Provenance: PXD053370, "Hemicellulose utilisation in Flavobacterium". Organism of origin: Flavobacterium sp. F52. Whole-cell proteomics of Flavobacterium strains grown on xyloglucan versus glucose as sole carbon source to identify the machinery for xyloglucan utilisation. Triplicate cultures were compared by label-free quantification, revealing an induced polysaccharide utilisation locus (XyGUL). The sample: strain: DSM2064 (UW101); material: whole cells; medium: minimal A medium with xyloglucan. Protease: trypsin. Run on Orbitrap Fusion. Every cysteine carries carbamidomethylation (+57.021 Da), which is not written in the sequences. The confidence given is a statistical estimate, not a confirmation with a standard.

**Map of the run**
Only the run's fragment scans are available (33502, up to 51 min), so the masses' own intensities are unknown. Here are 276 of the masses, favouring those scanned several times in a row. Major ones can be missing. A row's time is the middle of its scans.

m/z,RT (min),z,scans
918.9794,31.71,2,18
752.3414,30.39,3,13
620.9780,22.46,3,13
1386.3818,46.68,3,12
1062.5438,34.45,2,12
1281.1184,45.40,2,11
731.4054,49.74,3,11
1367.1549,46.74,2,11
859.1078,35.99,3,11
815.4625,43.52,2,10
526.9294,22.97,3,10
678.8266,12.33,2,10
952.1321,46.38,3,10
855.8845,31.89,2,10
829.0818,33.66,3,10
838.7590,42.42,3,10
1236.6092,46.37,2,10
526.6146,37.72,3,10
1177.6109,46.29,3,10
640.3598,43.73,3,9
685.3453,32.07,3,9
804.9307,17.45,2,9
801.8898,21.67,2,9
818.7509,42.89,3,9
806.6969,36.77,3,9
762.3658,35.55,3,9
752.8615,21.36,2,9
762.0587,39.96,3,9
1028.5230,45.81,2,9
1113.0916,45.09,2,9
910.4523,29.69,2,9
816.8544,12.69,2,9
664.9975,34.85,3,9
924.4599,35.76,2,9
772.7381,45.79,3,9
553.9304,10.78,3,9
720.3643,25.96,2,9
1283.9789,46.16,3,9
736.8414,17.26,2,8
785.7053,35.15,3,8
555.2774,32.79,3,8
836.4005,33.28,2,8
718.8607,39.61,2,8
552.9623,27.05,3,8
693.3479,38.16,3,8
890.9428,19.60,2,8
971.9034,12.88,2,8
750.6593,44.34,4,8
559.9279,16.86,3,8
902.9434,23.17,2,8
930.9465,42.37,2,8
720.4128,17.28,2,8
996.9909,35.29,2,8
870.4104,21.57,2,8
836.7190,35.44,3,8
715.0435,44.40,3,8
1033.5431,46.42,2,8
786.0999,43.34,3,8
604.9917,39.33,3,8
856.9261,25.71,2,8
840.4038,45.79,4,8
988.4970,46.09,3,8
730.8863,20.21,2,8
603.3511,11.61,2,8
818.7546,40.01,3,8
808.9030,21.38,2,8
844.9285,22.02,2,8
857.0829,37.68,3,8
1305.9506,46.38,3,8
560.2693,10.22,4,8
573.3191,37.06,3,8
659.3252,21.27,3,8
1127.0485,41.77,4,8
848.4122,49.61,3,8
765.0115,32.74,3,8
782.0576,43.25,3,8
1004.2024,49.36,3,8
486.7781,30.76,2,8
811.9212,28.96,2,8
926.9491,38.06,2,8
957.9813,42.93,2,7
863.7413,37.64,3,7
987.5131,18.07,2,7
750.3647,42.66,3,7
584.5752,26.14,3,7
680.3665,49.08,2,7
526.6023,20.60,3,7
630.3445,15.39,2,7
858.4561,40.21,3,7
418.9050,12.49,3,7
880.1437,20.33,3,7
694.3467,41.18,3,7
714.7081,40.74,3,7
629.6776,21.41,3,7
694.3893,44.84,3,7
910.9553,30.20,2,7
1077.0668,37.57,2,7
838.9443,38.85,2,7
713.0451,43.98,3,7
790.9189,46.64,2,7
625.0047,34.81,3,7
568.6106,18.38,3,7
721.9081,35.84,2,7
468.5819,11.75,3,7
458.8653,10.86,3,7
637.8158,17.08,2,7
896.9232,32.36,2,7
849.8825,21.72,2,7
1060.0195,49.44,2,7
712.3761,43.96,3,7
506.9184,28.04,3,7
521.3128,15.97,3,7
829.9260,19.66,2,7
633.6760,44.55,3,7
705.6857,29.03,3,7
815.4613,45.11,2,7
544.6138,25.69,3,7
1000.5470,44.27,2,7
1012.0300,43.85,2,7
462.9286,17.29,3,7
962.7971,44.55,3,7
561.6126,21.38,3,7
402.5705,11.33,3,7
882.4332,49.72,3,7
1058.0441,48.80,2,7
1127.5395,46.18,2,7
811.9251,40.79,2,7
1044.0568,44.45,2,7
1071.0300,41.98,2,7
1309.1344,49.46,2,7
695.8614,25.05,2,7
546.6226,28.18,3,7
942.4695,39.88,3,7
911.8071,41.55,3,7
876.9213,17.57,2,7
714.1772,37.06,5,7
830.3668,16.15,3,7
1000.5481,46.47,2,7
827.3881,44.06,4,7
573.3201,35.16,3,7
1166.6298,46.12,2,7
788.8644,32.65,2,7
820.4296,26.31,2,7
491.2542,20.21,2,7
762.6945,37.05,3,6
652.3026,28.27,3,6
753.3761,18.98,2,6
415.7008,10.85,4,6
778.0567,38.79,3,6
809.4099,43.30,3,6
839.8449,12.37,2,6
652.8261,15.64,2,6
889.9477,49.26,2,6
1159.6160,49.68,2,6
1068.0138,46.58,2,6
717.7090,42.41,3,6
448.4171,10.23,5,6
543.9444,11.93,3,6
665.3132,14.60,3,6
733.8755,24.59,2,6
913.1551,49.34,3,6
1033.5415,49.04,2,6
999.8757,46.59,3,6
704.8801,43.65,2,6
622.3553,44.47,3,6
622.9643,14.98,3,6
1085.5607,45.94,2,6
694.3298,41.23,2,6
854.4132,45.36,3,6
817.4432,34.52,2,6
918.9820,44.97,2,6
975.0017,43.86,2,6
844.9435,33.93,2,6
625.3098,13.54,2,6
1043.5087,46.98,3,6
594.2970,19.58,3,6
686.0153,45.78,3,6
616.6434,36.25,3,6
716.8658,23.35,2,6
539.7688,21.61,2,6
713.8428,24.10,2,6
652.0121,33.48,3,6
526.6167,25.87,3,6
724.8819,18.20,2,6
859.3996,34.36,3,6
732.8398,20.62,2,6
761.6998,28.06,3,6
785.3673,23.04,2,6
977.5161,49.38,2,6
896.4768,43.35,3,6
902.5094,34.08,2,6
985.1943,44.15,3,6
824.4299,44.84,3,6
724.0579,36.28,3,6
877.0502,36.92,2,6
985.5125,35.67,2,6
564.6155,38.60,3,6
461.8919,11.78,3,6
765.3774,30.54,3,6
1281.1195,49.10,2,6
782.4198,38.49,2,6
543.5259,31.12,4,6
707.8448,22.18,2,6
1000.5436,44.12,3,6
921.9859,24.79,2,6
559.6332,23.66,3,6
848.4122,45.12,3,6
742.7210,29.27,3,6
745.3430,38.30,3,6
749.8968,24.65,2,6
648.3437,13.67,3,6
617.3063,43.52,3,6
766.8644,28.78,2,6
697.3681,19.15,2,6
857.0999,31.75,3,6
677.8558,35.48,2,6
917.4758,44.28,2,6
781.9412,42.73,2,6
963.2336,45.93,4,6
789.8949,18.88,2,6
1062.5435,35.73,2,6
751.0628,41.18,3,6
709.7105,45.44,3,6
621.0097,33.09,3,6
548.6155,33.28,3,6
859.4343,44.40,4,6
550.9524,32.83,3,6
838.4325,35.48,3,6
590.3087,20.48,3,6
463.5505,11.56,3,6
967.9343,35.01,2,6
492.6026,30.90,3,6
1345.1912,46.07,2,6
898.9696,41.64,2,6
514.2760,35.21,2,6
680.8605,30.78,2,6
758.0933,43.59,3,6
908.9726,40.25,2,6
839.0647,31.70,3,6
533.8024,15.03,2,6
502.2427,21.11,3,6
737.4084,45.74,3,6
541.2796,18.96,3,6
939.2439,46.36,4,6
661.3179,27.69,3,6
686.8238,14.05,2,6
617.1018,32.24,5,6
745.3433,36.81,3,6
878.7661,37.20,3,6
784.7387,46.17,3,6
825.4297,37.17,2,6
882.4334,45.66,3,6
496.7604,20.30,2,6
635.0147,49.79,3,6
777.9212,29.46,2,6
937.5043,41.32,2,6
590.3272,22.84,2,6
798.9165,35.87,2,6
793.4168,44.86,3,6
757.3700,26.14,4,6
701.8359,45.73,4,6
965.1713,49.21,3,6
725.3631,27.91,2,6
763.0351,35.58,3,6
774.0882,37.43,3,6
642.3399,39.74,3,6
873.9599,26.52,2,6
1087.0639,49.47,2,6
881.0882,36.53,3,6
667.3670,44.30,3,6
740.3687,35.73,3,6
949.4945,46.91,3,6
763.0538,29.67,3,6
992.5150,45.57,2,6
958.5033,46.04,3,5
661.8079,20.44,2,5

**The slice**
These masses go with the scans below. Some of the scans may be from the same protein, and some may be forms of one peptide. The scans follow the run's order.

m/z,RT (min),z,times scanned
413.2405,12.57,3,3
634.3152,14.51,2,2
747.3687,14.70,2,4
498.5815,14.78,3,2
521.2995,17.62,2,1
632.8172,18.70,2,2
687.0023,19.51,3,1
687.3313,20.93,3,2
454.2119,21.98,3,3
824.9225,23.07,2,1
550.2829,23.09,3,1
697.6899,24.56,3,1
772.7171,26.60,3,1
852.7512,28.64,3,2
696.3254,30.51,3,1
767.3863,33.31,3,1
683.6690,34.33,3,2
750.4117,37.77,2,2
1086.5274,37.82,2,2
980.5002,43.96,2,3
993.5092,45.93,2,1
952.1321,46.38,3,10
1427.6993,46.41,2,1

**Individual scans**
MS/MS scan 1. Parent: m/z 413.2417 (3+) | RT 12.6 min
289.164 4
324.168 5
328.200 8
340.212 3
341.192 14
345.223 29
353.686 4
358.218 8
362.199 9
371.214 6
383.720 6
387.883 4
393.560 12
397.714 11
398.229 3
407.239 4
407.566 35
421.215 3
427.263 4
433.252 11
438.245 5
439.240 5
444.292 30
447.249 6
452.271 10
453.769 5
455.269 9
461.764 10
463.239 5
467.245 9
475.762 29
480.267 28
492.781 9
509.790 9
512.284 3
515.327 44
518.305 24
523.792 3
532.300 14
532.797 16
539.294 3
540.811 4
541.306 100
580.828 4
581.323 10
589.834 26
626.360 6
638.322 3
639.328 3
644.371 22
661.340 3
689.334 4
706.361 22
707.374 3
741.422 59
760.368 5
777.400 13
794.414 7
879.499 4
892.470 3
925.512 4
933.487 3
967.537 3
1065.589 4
Peptide candidates:
1. RPSRPEAVGLR [99%]
Identified fragments: {"289.164": "b5-NH3(2+)", "324.168": "b3-NH3", "328.200": "y3-NH3", "341.192": "b3", "345.223": "y3", "353.686": "b6-NH3(2+)", "362.199": "b6(2+)", "371.214": "y7(2+)", "397.714": "b7(2+)", "407.239": "prec-H2O(3+)", "407.566": "prec-NH3(3+)", "427.263": "y4-NH3", "438.245": "b8-H2O(2+)", "444.292": "y4", "447.249": "b8(2+)", "467.245": "b9-NH3(2+)", "475.762": "b9(2+)", "480.267": "b4-NH3", "492.781": "y9(2+)", "515.327": "y5", "523.792": "b10-NH3(2+)", "532.300": "b10(2+)", "532.797": "y10-NH3(2+)", "541.306": "y10(2+)", "626.360": "y6-H2O", "638.322": "internal PSRPEA", "644.371": "y6", "706.361": "b6-NH3", "741.422": "y7", "777.400": "b7-NH3", "794.414": "b7", "933.487": "b9-NH3", "967.537": "y9-NH3"}

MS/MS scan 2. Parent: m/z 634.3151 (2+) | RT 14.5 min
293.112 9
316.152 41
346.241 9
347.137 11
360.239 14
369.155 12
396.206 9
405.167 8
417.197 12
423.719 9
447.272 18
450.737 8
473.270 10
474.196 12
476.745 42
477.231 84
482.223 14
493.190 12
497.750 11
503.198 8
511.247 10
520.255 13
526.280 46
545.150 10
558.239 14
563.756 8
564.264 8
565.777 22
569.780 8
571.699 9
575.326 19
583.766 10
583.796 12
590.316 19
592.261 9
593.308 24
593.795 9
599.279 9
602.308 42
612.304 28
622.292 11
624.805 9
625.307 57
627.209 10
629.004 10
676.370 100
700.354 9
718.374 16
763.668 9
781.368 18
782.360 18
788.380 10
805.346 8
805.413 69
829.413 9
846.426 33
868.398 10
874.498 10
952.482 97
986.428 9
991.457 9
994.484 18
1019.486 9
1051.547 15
Peptide candidates:
1. TDVFETQSGKR [99%]
Identified fragments: {"316.152": "b3", "360.239": "y3", "447.272": "y4", "476.745": "y8(2+)", "477.231": "internal VFET", "526.280": "y9(2+)", "564.264": "a5", "575.326": "y5", "583.796": "y10(2+)", "592.261": "b5", "625.307": "prec-H2O(2+)", "676.370": "y6", "788.380": "y7-NH3", "805.413": "y7", "952.482": "y8", "1051.547": "y9"}

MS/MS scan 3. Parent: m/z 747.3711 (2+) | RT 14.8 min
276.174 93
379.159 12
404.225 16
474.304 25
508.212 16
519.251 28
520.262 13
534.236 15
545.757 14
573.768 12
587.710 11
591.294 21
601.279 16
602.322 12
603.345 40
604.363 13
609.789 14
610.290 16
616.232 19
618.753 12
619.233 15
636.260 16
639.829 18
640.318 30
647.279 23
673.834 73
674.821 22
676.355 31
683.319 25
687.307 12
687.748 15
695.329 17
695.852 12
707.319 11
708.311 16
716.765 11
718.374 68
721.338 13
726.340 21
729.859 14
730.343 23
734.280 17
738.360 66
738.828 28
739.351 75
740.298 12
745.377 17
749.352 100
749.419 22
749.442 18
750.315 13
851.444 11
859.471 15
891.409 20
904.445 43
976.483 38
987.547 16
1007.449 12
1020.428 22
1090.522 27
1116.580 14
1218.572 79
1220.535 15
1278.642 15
Peptide candidates:
1. FKQDAWDEAQKK [99%]
Identified fragments: {"276.174": "b2", "404.225": "b3", "474.304": "y4", "519.251": "b4", "545.757": "y9(2+)", "601.279": "b10-H2O(2+)", "603.345": "y5", "609.789": "y10(2+)", "610.290": "y10(2+) 13C", "673.834": "y11(2+)", "718.374": "y6", "738.360": "prec-H2O(2+)", "891.409": "b7", "904.445": "y7", "1020.428": "b8", "1090.522": "y9", "1218.572": "y10"}

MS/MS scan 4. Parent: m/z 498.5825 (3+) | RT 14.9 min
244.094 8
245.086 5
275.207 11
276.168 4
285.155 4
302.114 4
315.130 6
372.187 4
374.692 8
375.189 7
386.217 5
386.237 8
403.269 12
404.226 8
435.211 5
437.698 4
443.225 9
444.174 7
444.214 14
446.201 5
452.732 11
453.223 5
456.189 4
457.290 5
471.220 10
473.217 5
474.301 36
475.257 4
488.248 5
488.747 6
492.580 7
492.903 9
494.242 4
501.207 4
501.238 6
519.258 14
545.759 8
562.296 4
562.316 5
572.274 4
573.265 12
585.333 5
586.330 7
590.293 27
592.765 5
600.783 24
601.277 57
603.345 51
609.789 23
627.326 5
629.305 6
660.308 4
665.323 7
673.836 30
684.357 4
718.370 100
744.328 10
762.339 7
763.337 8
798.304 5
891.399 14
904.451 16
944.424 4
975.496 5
The same neutral mass as scan 3, in a different charge state and at about the same time. Shared peaks include that scan's b7, y4, y5, y6, y7, y9(2+), y10(2+) and y11(2+).
Peptide candidates:
1. FKQDAWDEAQKK [99%]
Identified fragments: {"244.094": "internal QD", "275.207": "y2", "276.168": "b2", "302.114": "internal WD", "315.130": "internal QDA", "372.187": "internal KQD", "386.217": "b3-H2O", "386.237": "y3-NH3", "403.269": "y3", "404.226": "b3", "443.225": "internal KQDA", "444.174": "internal DEAQ", "444.214": "y7-NH3(2+)", "446.201": "b7(2+)", "452.732": "y7(2+)", "474.301": "y4", "488.248": "y8(2+)", "492.580": "prec-H2O(3+)", "492.903": "prec-NH3(3+)", "501.207": "internal QDAW", "501.238": "b4-H2O", "519.258": "b4", "545.759": "y9(2+)", "562.296": "a5", "572.274": "b5-H2O", "573.265": "b5-NH3", "585.333": "y5-H2O", "590.293": "b5", "600.783": "y10-H2O(2+)", "601.277": "b10-H2O(2+)", "603.345": "y5", "609.789": "y10(2+)", "665.323": "b11-H2O(2+)", "673.836": "y11(2+)", "718.370": "y6", "891.399": "b7", "904.451": "y7", "975.496": "y8"}

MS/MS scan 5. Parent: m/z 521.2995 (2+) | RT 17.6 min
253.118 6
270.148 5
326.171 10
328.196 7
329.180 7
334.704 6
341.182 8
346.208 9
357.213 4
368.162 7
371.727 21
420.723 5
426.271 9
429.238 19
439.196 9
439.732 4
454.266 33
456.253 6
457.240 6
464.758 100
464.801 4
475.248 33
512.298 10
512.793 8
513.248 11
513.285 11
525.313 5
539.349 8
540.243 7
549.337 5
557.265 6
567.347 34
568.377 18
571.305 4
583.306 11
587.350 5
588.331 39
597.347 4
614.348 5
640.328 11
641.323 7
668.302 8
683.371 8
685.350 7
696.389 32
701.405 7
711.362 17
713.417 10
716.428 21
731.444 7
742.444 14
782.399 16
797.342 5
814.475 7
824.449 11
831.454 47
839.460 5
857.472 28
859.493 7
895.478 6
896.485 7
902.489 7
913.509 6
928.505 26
Peptide candidates: no confident match

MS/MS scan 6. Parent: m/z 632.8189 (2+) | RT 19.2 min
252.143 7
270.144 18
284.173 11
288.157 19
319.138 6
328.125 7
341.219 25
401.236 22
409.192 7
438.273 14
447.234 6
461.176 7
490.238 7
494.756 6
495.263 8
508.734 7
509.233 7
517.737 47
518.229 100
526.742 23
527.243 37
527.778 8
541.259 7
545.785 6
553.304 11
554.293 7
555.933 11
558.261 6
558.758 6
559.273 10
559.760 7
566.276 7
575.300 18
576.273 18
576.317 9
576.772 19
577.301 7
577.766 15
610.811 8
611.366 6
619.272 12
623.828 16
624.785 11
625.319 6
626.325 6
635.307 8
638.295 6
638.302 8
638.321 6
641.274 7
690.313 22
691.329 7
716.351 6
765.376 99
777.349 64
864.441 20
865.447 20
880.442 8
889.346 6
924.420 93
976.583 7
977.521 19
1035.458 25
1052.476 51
Peptide candidates:
1. LVQFSDQYHK [99%]
Identified fragments: {"284.173": "y2", "341.219": "b3", "447.234": "y3", "517.737": "y8-H2O(2+)", "518.229": "y8-NH3(2+)", "526.742": "y8(2+)", "558.261": "y4-NH3", "559.760": "b9(2+)", "575.300": "y4", "576.273": "y9(2+)", "576.772": "y9(2+) 13C", "690.313": "y5", "777.349": "y6", "924.420": "y7", "1035.458": "y8-NH3", "1052.476": "y8"}

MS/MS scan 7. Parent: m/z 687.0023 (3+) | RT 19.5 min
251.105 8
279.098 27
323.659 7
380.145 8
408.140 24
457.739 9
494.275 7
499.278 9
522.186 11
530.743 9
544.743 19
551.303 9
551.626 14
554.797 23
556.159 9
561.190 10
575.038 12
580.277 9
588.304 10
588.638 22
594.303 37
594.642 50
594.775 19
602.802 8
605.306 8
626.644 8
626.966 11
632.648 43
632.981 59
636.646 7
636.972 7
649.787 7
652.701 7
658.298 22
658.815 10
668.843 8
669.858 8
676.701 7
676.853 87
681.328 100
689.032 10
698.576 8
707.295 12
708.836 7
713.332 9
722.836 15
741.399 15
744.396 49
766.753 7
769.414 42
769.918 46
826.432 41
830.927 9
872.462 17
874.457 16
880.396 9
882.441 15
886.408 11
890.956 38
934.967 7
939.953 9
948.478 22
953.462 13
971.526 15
Peptide candidates:
1. YDENGKPFHVQQAEQIR [99%]
Identified fragments: {"251.105": "a2", "279.098": "b2", "380.145": "a3", "408.140": "b3", "522.186": "b4", "544.743": "b9(2+)", "554.797": "y9(2+)", "561.190": "b5-H2O", "632.648": "y16(3+)", "632.981": "y16(3+) 13C", "649.787": "b11-NH3(2+)", "658.298": "b11(2+)", "676.853": "y11(2+)", "681.328": "prec-NH3(3+)", "707.295": "b6", "713.332": "b12-H2O(2+)", "744.396": "y6", "769.414": "y13(2+)", "769.918": "y13(2+) 13C", "826.432": "y14(2+)", "872.462": "y7", "882.441": "y15-NH3(2+)", "886.408": "b15(2+)", "890.956": "y15(2+)", "939.953": "y16-NH3(2+)", "948.478": "y16(2+)", "971.526": "y8"}

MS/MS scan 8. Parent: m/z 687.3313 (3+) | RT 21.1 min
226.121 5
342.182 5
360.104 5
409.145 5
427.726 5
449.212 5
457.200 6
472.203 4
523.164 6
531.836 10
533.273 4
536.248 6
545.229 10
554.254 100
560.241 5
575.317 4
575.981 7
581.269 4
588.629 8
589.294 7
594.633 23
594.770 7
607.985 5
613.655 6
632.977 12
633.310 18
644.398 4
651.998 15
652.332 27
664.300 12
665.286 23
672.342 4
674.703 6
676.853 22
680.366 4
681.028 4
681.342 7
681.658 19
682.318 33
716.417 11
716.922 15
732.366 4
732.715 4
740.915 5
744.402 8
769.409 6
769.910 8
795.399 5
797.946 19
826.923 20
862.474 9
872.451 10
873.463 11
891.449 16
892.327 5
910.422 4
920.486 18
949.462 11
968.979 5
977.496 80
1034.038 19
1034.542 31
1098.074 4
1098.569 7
Compared with scan 7, the neutral mass is about 0.99 Da heavier. Shared peaks include scan 7's y6, y7, y11(2+) and y13(2+). Shifted by that mass, divided by the ion's charge: that scan's b4 to 523.164, b9(2+) to 545.229, y14(2+) to 826.923, y15(2+) to 891.449, y16(3+) to 632.977.
Peptide candidates:
1. YDEN(deam)GKPFHVQQAEQIR [99%]
Identified fragments: {"427.726": "y7-H2O(2+)", "523.164": "b4", "545.229": "b9(2+)", "594.633": "y15(3+)", "594.770": "b10(2+)", "632.977": "y16(3+)", "633.310": "y16(3+) 13C", "676.853": "y11(2+)", "681.342": "prec-H2O(3+)", "681.658": "prec-NH3(3+)", "740.915": "y12(2+)", "744.402": "y6", "769.409": "y13(2+)", "769.910": "y13(2+) 13C", "826.923": "y14(2+)", "872.451": "y7", "891.449": "y15(2+)"}

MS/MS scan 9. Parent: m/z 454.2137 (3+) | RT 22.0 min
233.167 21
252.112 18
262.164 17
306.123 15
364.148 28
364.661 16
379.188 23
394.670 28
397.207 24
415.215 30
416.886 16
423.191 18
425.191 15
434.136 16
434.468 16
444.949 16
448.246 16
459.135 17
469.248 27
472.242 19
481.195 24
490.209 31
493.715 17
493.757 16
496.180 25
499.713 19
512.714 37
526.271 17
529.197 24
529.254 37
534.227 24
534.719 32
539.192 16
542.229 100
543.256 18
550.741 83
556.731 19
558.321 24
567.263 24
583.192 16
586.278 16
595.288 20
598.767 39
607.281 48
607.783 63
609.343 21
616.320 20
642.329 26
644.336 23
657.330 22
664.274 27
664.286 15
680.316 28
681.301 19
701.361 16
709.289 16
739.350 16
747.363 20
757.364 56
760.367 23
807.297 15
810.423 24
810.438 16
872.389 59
Peptide candidates:
1. FLNNDDLNHMK [99%]
Identified fragments: {"233.167": "a2", "379.188": "y6(2+)", "415.215": "y3", "493.715": "y8(2+)", "529.254": "y4", "542.229": "y9-NH3(2+)", "550.741": "y9(2+)", "598.767": "b10-H2O(2+)", "607.281": "y10(2+)", "607.783": "y10(2+) 13C", "642.329": "y5", "739.350": "y6-H2O", "757.364": "y6", "872.389": "y7"}

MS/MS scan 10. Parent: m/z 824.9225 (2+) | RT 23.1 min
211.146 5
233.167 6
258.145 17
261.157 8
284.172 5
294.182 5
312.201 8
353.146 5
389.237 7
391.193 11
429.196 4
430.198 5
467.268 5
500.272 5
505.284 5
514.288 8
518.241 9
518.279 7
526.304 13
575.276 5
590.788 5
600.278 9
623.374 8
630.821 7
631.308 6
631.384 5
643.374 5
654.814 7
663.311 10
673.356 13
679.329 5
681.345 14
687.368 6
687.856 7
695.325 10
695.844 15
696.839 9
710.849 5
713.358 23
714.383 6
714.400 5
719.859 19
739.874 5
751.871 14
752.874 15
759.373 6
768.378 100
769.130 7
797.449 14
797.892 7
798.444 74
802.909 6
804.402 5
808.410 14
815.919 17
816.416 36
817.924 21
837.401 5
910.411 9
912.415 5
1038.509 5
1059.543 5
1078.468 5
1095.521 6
Peptide candidates:
1. IPLTEGKNDYELEK [99%]
Identified fragments: {"211.146": "b2", "258.145": "y2-H2O", "389.237": "y3", "500.272": "y4-H2O", "518.279": "y4", "663.311": "y11(2+)", "681.345": "y5", "710.849": "y12-H2O(2+)", "719.859": "y12(2+)", "751.871": "b13(2+)", "759.373": "y13-H2O(2+)", "768.378": "y13(2+)", "815.919": "prec-H2O(2+)", "816.416": "prec-NH3(2+)", "910.411": "y7", "1038.509": "y8", "1095.521": "y9"}

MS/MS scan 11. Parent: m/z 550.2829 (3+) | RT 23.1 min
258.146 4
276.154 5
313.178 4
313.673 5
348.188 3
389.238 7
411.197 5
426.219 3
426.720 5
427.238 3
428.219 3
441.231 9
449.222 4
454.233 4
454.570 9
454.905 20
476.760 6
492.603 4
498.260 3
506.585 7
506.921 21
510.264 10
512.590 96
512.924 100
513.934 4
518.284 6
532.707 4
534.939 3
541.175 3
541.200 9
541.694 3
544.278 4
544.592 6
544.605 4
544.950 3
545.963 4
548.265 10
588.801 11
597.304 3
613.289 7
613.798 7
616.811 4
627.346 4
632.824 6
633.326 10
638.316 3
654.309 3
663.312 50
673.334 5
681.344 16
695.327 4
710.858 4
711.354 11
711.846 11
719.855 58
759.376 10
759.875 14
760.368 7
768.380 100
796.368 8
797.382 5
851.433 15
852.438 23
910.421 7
The same neutral mass as scan 10, at another charge and at about the same time. The peaks in common include scan 10's y3, y4, y5, y7, y11(2+), y12(2+) and y13(2+).
Peptide candidates:
1. IPLTEGKNDYELEK [99%]
Identified fragments: {"258.146": "y2-H2O", "276.154": "y2", "389.238": "y3", "427.238": "b8(2+)", "441.231": "internal PLTE", "512.590": "y13(3+)", "512.924": "y13(3+) 13C", "518.284": "y4", "544.278": "prec-H2O(3+)", "544.605": "prec-NH3(3+)", "548.265": "y9(2+)", "654.309": "y11-H2O(2+)", "663.312": "y11(2+)", "681.344": "y5", "719.855": "y12(2+)", "759.376": "y13-H2O(2+)", "759.875": "y13-NH3(2+)", "768.380": "y13(2+)", "796.368": "y6", "910.421": "y7"}

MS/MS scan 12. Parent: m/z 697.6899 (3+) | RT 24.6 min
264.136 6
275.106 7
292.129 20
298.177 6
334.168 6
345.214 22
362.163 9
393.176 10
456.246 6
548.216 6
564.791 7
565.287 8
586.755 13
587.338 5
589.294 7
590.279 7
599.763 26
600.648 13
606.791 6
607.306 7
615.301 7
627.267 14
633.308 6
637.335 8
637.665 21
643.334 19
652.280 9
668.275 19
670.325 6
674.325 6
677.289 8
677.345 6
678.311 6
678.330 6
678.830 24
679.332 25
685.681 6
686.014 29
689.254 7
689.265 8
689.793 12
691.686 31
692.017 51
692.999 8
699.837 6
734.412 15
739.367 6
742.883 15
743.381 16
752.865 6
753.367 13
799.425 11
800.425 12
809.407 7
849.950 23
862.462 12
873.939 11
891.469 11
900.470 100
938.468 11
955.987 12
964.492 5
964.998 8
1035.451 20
Peptide candidates:
1. YQTTLKPMHEQFIEPTK [99%]
Identified fragments: {"264.136": "a2", "275.106": "b2-NH3", "292.129": "b2", "345.214": "y3", "393.176": "b3", "456.246": "y4-H2O", "564.791": "y9(2+)", "565.287": "y9(2+) 13C", "587.338": "y5", "589.294": "b5-H2O", "590.279": "b5-NH3", "600.648": "y15(3+)", "606.791": "b10-NH3(2+)", "607.306": "b5", "615.301": "b10(2+)", "643.334": "y16(3+)", "670.325": "b11-H2O(2+)", "678.830": "y11(2+)", "679.332": "b11(2+)", "691.686": "prec-H2O(3+)", "692.017": "prec-NH3(3+)", "734.412": "y6", "742.883": "y12(2+)", "743.381": "y12(2+) 13C", "752.865": "b12(2+)", "799.425": "y13(2+)", "809.407": "b13(2+)", "849.950": "y14(2+)", "862.462": "y7", "873.939": "b14(2+)", "891.469": "y15-H2O(2+)", "900.470": "y15(2+)", "955.987": "y16-NH3(2+)", "964.492": "y16(2+)", "964.998": "y16(2+) 13C"}

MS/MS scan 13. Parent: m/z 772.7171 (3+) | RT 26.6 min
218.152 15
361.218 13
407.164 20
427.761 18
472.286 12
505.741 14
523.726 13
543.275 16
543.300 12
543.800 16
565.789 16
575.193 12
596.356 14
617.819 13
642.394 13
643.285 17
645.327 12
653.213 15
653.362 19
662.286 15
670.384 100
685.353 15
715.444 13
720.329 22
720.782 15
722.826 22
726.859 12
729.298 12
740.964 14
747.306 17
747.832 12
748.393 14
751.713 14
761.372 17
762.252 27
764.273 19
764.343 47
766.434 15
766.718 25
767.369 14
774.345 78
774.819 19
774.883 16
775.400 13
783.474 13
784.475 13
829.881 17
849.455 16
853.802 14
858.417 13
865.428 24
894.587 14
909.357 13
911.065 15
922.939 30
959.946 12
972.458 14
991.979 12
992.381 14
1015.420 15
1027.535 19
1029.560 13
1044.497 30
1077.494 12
Peptide candidates:
1. KTEIYETYGM(ox)TETITHIAAK [60%]
Identified fragments: {"218.152": "y2", "427.761": "y8(2+)", "505.741": "b8-H2O(2+)", "722.826": "b12-H2O(2+)", "766.718": "prec-H2O(3+)", "829.881": "b14-H2O(2+)", "865.428": "b7", "922.939": "y16(2+)"}

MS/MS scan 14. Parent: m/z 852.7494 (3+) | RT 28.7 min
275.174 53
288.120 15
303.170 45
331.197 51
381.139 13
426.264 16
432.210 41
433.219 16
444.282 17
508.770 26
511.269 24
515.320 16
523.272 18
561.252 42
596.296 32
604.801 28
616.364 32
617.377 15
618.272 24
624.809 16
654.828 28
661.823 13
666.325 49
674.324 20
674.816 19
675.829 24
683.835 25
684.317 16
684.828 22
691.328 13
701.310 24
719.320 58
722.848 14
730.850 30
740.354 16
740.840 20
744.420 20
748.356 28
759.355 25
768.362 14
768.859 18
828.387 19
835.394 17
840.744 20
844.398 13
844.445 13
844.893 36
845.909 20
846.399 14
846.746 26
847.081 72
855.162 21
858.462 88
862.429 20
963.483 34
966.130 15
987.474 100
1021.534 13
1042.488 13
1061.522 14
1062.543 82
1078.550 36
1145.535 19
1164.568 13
Peptide candidates:
1. LDNYKLDTVEGTEGYNQTALSPK [99%]
Identified fragments: {"288.120": "internal EGT", "331.197": "y3", "426.264": "y4-H2O", "444.282": "y4", "511.269": "y9(2+)", "515.320": "y5", "596.296": "b10(2+)", "616.364": "y6", "624.809": "b11(2+)", "654.828": "y12(2+)", "666.325": "b12-H2O(2+)", "674.324": "y13-H2O(2+)", "674.816": "y13-NH3(2+)", "730.850": "b13-H2O(2+)", "744.420": "y7", "759.355": "b14-H2O(2+)", "768.362": "b14(2+)", "768.859": "b14(2+) 13C", "846.746": "prec-H2O(3+)", "847.081": "prec-NH3(3+)", "858.462": "y8", "862.429": "b7", "963.483": "b8", "1021.534": "y9", "1061.522": "y10-NH3", "1062.543": "b9", "1078.550": "y10", "1164.568": "y21(2+)"}

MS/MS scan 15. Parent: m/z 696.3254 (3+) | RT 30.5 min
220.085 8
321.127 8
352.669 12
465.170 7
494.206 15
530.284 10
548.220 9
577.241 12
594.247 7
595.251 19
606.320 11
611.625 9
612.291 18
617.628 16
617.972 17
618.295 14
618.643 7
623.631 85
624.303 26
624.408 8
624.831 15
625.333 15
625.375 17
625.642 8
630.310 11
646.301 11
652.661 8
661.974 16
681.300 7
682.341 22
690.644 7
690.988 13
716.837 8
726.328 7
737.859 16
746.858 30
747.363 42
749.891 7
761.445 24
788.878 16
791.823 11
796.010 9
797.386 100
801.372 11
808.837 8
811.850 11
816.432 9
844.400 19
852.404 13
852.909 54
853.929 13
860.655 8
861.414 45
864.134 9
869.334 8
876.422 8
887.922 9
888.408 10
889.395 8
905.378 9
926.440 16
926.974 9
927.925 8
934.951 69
Peptide candidates:
1. SMFQTEDMIDQHHILNK [90%]
Identified fragments: {"494.206": "b4", "577.241": "b5-H2O", "595.251": "b5", "623.631": "y15(3+)", "624.831": "y10(2+)", "625.333": "y10(2+) 13C", "682.341": "y11(2+)", "690.644": "prec-NH3(3+)", "737.859": "y12-H2O(2+)", "746.858": "y12(2+)", "747.363": "y12(2+) 13C", "761.445": "y6", "788.878": "y13-NH3(2+)", "791.823": "b13-H2O(2+)", "797.386": "y13(2+)", "852.404": "y14-H2O(2+)", "852.909": "y14-NH3(2+)", "861.414": "y14(2+)", "926.440": "y15-NH3(2+)", "934.951": "y15(2+)"}

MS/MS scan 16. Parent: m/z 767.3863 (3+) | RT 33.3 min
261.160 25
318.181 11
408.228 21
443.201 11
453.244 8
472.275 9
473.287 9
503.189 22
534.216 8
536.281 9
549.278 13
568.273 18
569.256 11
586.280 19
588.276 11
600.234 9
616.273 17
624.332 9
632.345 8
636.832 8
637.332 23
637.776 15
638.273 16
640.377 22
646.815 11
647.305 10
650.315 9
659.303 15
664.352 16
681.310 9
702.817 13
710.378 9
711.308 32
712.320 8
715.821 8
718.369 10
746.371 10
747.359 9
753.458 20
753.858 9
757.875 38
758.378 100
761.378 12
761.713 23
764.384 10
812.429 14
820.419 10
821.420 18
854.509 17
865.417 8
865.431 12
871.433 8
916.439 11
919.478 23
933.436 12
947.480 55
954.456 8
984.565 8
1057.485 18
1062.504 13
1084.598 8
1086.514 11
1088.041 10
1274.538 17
Peptide candidates:
1. KTEIYETYGMTETITHIAAK [99%]
Identified fragments: {"472.275": "b4", "636.832": "y12(2+)", "640.377": "y6", "659.303": "b11(2+)", "718.369": "y13(2+)", "746.371": "b6-H2O", "747.359": "b6-NH3", "753.458": "y7", "761.378": "prec-H2O(3+)", "761.713": "prec-NH3(3+)", "764.384": "b6", "854.509": "y8", "865.431": "b7", "1084.598": "y10", "1086.514": "y19(2+)"}
Probable second peptide in the scan: IFGCGESFTQFNK, 2+, precursor 767.85. Ions: b2 261.160, b3 318.181, y4 536.281, y5 637.332, y7 871.433, y11 1274.538

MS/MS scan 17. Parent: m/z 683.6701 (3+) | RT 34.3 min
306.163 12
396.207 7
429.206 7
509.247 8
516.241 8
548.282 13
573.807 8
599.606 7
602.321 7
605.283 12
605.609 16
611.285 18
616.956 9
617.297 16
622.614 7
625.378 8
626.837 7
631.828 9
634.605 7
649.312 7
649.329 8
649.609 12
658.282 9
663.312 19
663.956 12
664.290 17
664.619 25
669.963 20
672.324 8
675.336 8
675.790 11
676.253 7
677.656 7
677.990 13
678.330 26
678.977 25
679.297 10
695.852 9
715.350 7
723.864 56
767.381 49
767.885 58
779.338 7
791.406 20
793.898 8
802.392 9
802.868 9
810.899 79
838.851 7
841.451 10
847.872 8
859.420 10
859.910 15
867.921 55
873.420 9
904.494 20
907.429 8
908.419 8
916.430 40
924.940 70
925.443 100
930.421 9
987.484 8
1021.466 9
Peptide candidates:
1. SLNNSSGQDEIIKDIEMR [99%]
Identified fragments: {"306.163": "y2", "396.207": "y6(2+)", "429.206": "b4", "516.241": "b5", "548.282": "y4", "573.807": "y9(2+)", "663.312": "y5", "677.656": "prec-H2O(3+)", "677.990": "prec-NH3(3+)", "678.330": "prec-NH3(3+) 13C", "715.350": "y12-NH3(2+)", "723.864": "y12(2+)", "767.381": "y13(2+)", "767.885": "y13(2+) 13C", "791.406": "y6", "802.392": "y14-NH3(2+)", "810.899": "y14(2+)", "867.921": "y15(2+)", "904.494": "y7", "916.430": "y16-NH3(2+)", "924.940": "y16(2+)", "925.443": "y16(2+) 13C"}

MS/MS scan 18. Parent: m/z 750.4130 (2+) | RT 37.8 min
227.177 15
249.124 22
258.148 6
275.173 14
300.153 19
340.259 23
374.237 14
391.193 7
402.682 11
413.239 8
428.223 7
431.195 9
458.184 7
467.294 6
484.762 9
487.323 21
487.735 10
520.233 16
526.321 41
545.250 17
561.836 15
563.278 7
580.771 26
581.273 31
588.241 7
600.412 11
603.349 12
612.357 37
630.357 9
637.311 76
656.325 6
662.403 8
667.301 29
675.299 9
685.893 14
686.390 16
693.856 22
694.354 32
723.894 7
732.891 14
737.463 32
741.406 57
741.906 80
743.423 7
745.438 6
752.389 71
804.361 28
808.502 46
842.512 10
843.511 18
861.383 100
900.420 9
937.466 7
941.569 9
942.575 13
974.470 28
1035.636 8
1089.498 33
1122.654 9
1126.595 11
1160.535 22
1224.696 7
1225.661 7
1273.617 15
Peptide candidates:
1. EFTSNLAHLLVQK [99%]
Identified fragments: {"249.124": "a2", "258.148": "y2-NH3", "275.173": "y2", "374.237": "y3", "487.323": "y4", "561.836": "y10(2+)", "600.412": "y5", "603.349": "y11-H2O(2+)", "612.357": "y11(2+)", "675.299": "b6-NH3", "685.893": "y12(2+)", "686.390": "y12(2+) 13C", "737.463": "y6", "741.406": "prec-H2O(2+)", "741.906": "prec-NH3(2+)", "808.502": "y7", "900.420": "b8", "1035.636": "y9", "1122.654": "y10", "1126.595": "b10", "1225.661": "b11"}
Probable second peptide in the scan: ILLADIGHFESER, 2+, precursor 750.39. Ions: b2 227.177, b3 340.259, y3 391.193, y4 520.233, b5 526.321, y5 667.301, y6 804.361, y7 861.383, y8 974.470, y9 1089.498, y10 1160.535, y11 1273.617

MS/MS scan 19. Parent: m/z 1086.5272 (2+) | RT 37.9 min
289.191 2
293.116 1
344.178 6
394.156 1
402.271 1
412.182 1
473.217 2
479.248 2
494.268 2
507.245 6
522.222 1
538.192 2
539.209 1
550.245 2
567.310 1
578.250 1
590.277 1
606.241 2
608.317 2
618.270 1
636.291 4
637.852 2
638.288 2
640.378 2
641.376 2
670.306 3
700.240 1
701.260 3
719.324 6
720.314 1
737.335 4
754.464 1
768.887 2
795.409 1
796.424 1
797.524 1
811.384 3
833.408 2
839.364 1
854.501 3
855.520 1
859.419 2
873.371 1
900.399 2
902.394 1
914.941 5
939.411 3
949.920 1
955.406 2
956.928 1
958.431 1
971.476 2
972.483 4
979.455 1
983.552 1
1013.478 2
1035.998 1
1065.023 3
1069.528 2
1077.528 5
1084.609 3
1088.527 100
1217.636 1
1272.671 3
Against scan 16, this peptide measures about 128.10 Da lighter. Shared peaks include scan 16's y6, y8 and y10. Shifted by that mass: scan 16's b4 to 344.178 (b3 here), b6 to 636.291 (b5 here), b7 to 737.335 (b6 here).
Peptide candidates:
1. TEIYETYGMTETITHIAAK [99%]
Identified fragments: {"289.191": "y3", "344.178": "b3", "402.271": "y4", "479.248": "a4", "507.245": "b4", "608.317": "y11(2+)", "618.270": "b5-H2O", "636.291": "b5", "640.378": "y6", "719.324": "b6-H2O", "737.335": "b6", "768.887": "y14(2+)", "833.408": "y15(2+)", "854.501": "y8", "900.399": "b7", "914.941": "y16(2+)", "939.411": "b8-H2O", "971.476": "y17(2+)", "983.552": "y9", "1013.478": "b18(2+)", "1035.998": "y18(2+)", "1077.528": "prec-H2O(2+)", "1084.609": "y10", "1272.671": "y12"}

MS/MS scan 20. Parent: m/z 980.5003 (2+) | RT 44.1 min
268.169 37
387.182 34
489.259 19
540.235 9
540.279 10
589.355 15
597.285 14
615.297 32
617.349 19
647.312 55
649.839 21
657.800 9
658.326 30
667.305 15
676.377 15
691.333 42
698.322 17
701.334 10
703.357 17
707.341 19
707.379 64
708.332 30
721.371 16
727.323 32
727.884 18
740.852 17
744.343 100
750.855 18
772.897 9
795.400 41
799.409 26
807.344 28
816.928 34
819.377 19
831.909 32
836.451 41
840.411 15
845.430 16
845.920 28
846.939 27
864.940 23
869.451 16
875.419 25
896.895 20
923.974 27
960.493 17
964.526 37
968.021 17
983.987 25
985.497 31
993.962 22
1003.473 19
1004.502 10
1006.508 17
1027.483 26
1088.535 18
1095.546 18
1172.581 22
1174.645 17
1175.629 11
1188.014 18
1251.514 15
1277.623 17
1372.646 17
Peptide candidates:
1. VSADLEELVDWNLIESK [90%]
Identified fragments: {"589.355": "y5", "597.285": "b6-H2O", "615.297": "b6", "744.343": "b7", "1004.502": "y8"}

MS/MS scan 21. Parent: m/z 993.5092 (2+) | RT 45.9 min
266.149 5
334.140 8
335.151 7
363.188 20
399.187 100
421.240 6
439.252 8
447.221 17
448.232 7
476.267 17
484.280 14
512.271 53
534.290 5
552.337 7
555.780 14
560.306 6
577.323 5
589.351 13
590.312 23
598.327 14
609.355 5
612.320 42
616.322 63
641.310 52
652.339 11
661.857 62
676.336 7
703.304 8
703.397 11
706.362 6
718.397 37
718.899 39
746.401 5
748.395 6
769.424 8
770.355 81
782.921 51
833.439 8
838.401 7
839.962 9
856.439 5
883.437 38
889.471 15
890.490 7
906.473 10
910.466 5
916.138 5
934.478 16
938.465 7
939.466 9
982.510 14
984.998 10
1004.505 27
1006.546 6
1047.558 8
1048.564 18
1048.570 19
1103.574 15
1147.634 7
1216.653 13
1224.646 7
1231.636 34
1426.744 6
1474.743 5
Compared with scan 20, this peptide measures about 26.02 Da heavier. The peaks in common include scan 20's y5 and y8. Moved by the same mass: that scan's b6 to 641.310, b7 to 770.355.
Peptide candidates:
1. (+26)-VSADLEELVDWNLIESK [90%]
Identified fragments: {"266.149": "b3-H2O", "363.188": "y3", "399.187": "b4", "476.267": "y4", "512.271": "b5", "589.351": "y5", "641.310": "b6", "703.397": "y6", "770.355": "b7", "883.437": "b8", "889.471": "y7", "982.510": "b9", "984.998": "prec-NH3(2+)", "1004.505": "y8", "1103.574": "y9", "1216.653": "y10", "1474.743": "y12"}

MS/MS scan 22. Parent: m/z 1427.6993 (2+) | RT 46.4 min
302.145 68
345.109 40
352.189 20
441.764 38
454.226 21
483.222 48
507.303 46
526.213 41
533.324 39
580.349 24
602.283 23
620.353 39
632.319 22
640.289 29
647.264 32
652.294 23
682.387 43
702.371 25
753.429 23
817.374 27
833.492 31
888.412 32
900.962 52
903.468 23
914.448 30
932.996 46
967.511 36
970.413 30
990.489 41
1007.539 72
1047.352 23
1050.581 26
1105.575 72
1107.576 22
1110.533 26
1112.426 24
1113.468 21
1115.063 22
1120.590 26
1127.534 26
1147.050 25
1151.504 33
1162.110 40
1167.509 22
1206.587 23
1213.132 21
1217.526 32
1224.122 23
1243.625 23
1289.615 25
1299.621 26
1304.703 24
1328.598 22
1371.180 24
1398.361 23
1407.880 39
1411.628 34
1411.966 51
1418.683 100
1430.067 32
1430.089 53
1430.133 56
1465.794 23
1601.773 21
Peptide candidates:
1. DWDDLHDNTPVIEAITGEITSPLFR [90%]
Identified fragments: {"833.492": "y7", "1105.575": "y20(2+)", "1112.426": "b9", "1120.590": "y10", "1162.110": "y21(2+)", "1304.703": "y12", "1418.683": "prec-H2O(2+)"}

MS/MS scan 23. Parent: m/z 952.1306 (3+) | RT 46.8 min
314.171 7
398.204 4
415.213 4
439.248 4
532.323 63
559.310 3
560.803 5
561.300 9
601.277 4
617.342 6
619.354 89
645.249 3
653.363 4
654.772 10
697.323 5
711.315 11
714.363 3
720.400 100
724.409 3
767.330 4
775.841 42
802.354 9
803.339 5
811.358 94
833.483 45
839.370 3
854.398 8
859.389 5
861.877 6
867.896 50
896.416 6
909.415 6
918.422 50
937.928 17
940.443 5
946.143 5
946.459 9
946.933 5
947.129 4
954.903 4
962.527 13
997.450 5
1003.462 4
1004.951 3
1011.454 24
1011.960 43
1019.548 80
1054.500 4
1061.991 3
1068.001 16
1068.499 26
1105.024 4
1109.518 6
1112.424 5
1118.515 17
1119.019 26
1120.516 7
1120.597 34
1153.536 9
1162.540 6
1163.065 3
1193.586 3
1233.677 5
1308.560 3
The same neutral mass as scan 22, at another charge and at about the same time. The peaks in common include that scan's b9, y7 and y10.
Peptide candidates:
1. DWDDLHDNTPVIEAITGEITSPLFR [99%]
Identified fragments: {"314.171": "internal IEA", "532.323": "y4", "560.803": "y10(2+)", "617.342": "y11(2+)", "619.354": "y5", "645.249": "b5", "654.772": "b11(2+)", "711.315": "b12(2+)", "720.400": "y6", "767.330": "b13-NH3(2+)", "775.841": "b13(2+)", "802.354": "b14-H2O(2+)", "811.358": "b14(2+)", "833.483": "y7", "859.389": "b15-NH3(2+)", "867.896": "b15(2+)", "909.415": "b16-H2O(2+)", "918.422": "b16(2+)", "937.928": "b17-H2O(2+)", "946.459": "prec-NH3(3+)", "946.933": "b17(2+)", "962.527": "y8", "1011.454": "b18(2+)", "1011.960": "b18(2+) 13C", "1019.548": "y9", "1068.001": "b19(2+)", "1068.499": "b19(2+) 13C", "1109.518": "b20-H2O(2+)", "1112.424": "b9", "1118.515": "b20(2+)", "1119.019": "b20(2+) 13C", "1120.597": "y10", "1233.677": "y11"}

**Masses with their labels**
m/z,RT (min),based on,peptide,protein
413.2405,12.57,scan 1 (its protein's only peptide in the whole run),RPSRPEAVGLR,Glyoxylase I family protein (A0ABY0LYB9) (rests on one peptide)
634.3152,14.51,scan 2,TDVFETQSGKR,-
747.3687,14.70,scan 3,FKQDAWDEAQKK,-
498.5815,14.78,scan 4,FKQDAWDEAQKK,-
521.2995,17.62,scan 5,unknown,-
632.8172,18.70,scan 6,LVQFSDQYHK,-
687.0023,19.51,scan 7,YDENGKPFHVQQAEQIR,-
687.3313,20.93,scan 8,YDEN(deam)GKPFHVQQAEQIR,-
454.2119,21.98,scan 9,FLNNDDLNHMK,-
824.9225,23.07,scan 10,IPLTEGKNDYELEK,-
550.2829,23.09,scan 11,IPLTEGKNDYELEK,-
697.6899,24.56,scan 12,YQTTLKPMHEQFIEPTK,a variant or close relative of udk
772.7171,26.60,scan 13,KTEIYETYGM(ox)TETITHIAAK (uncertain),"menE, if the peptide is right"
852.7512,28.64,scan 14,LDNYKLDTVEGTEGYNQTALSPK,-
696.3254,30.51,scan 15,SMFQTEDMIDQHHILNK,-
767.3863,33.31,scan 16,KTEIYETYGMTETITHIAAK,menE
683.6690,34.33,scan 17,SLNNSSGQDEIIKDIEMR,Phage shock protein PspC (A0A444VSY0)
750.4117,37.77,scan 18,EFTSNLAHLLVQK,-
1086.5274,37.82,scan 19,TEIYETYGMTETITHIAAK,menE
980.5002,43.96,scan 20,VSADLEELVDWNLIESK,-
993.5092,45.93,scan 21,(+26)-VSADLEELVDWNLIESK,-
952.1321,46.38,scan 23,DWDDLHDNTPVIEAITGEITSPLFR,-
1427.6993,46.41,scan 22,DWDDLHDNTPVIEAITGEITSPLFR,-

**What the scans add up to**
- Scans 16 and 19: 2 peptides of 2-succinylbenzoate--CoA ligase (menE, A0AAC9GJ46, Flavobacterium anhuiense). These scans cover residues 181-200 of its 347 residues. Scan 13 may belong here too.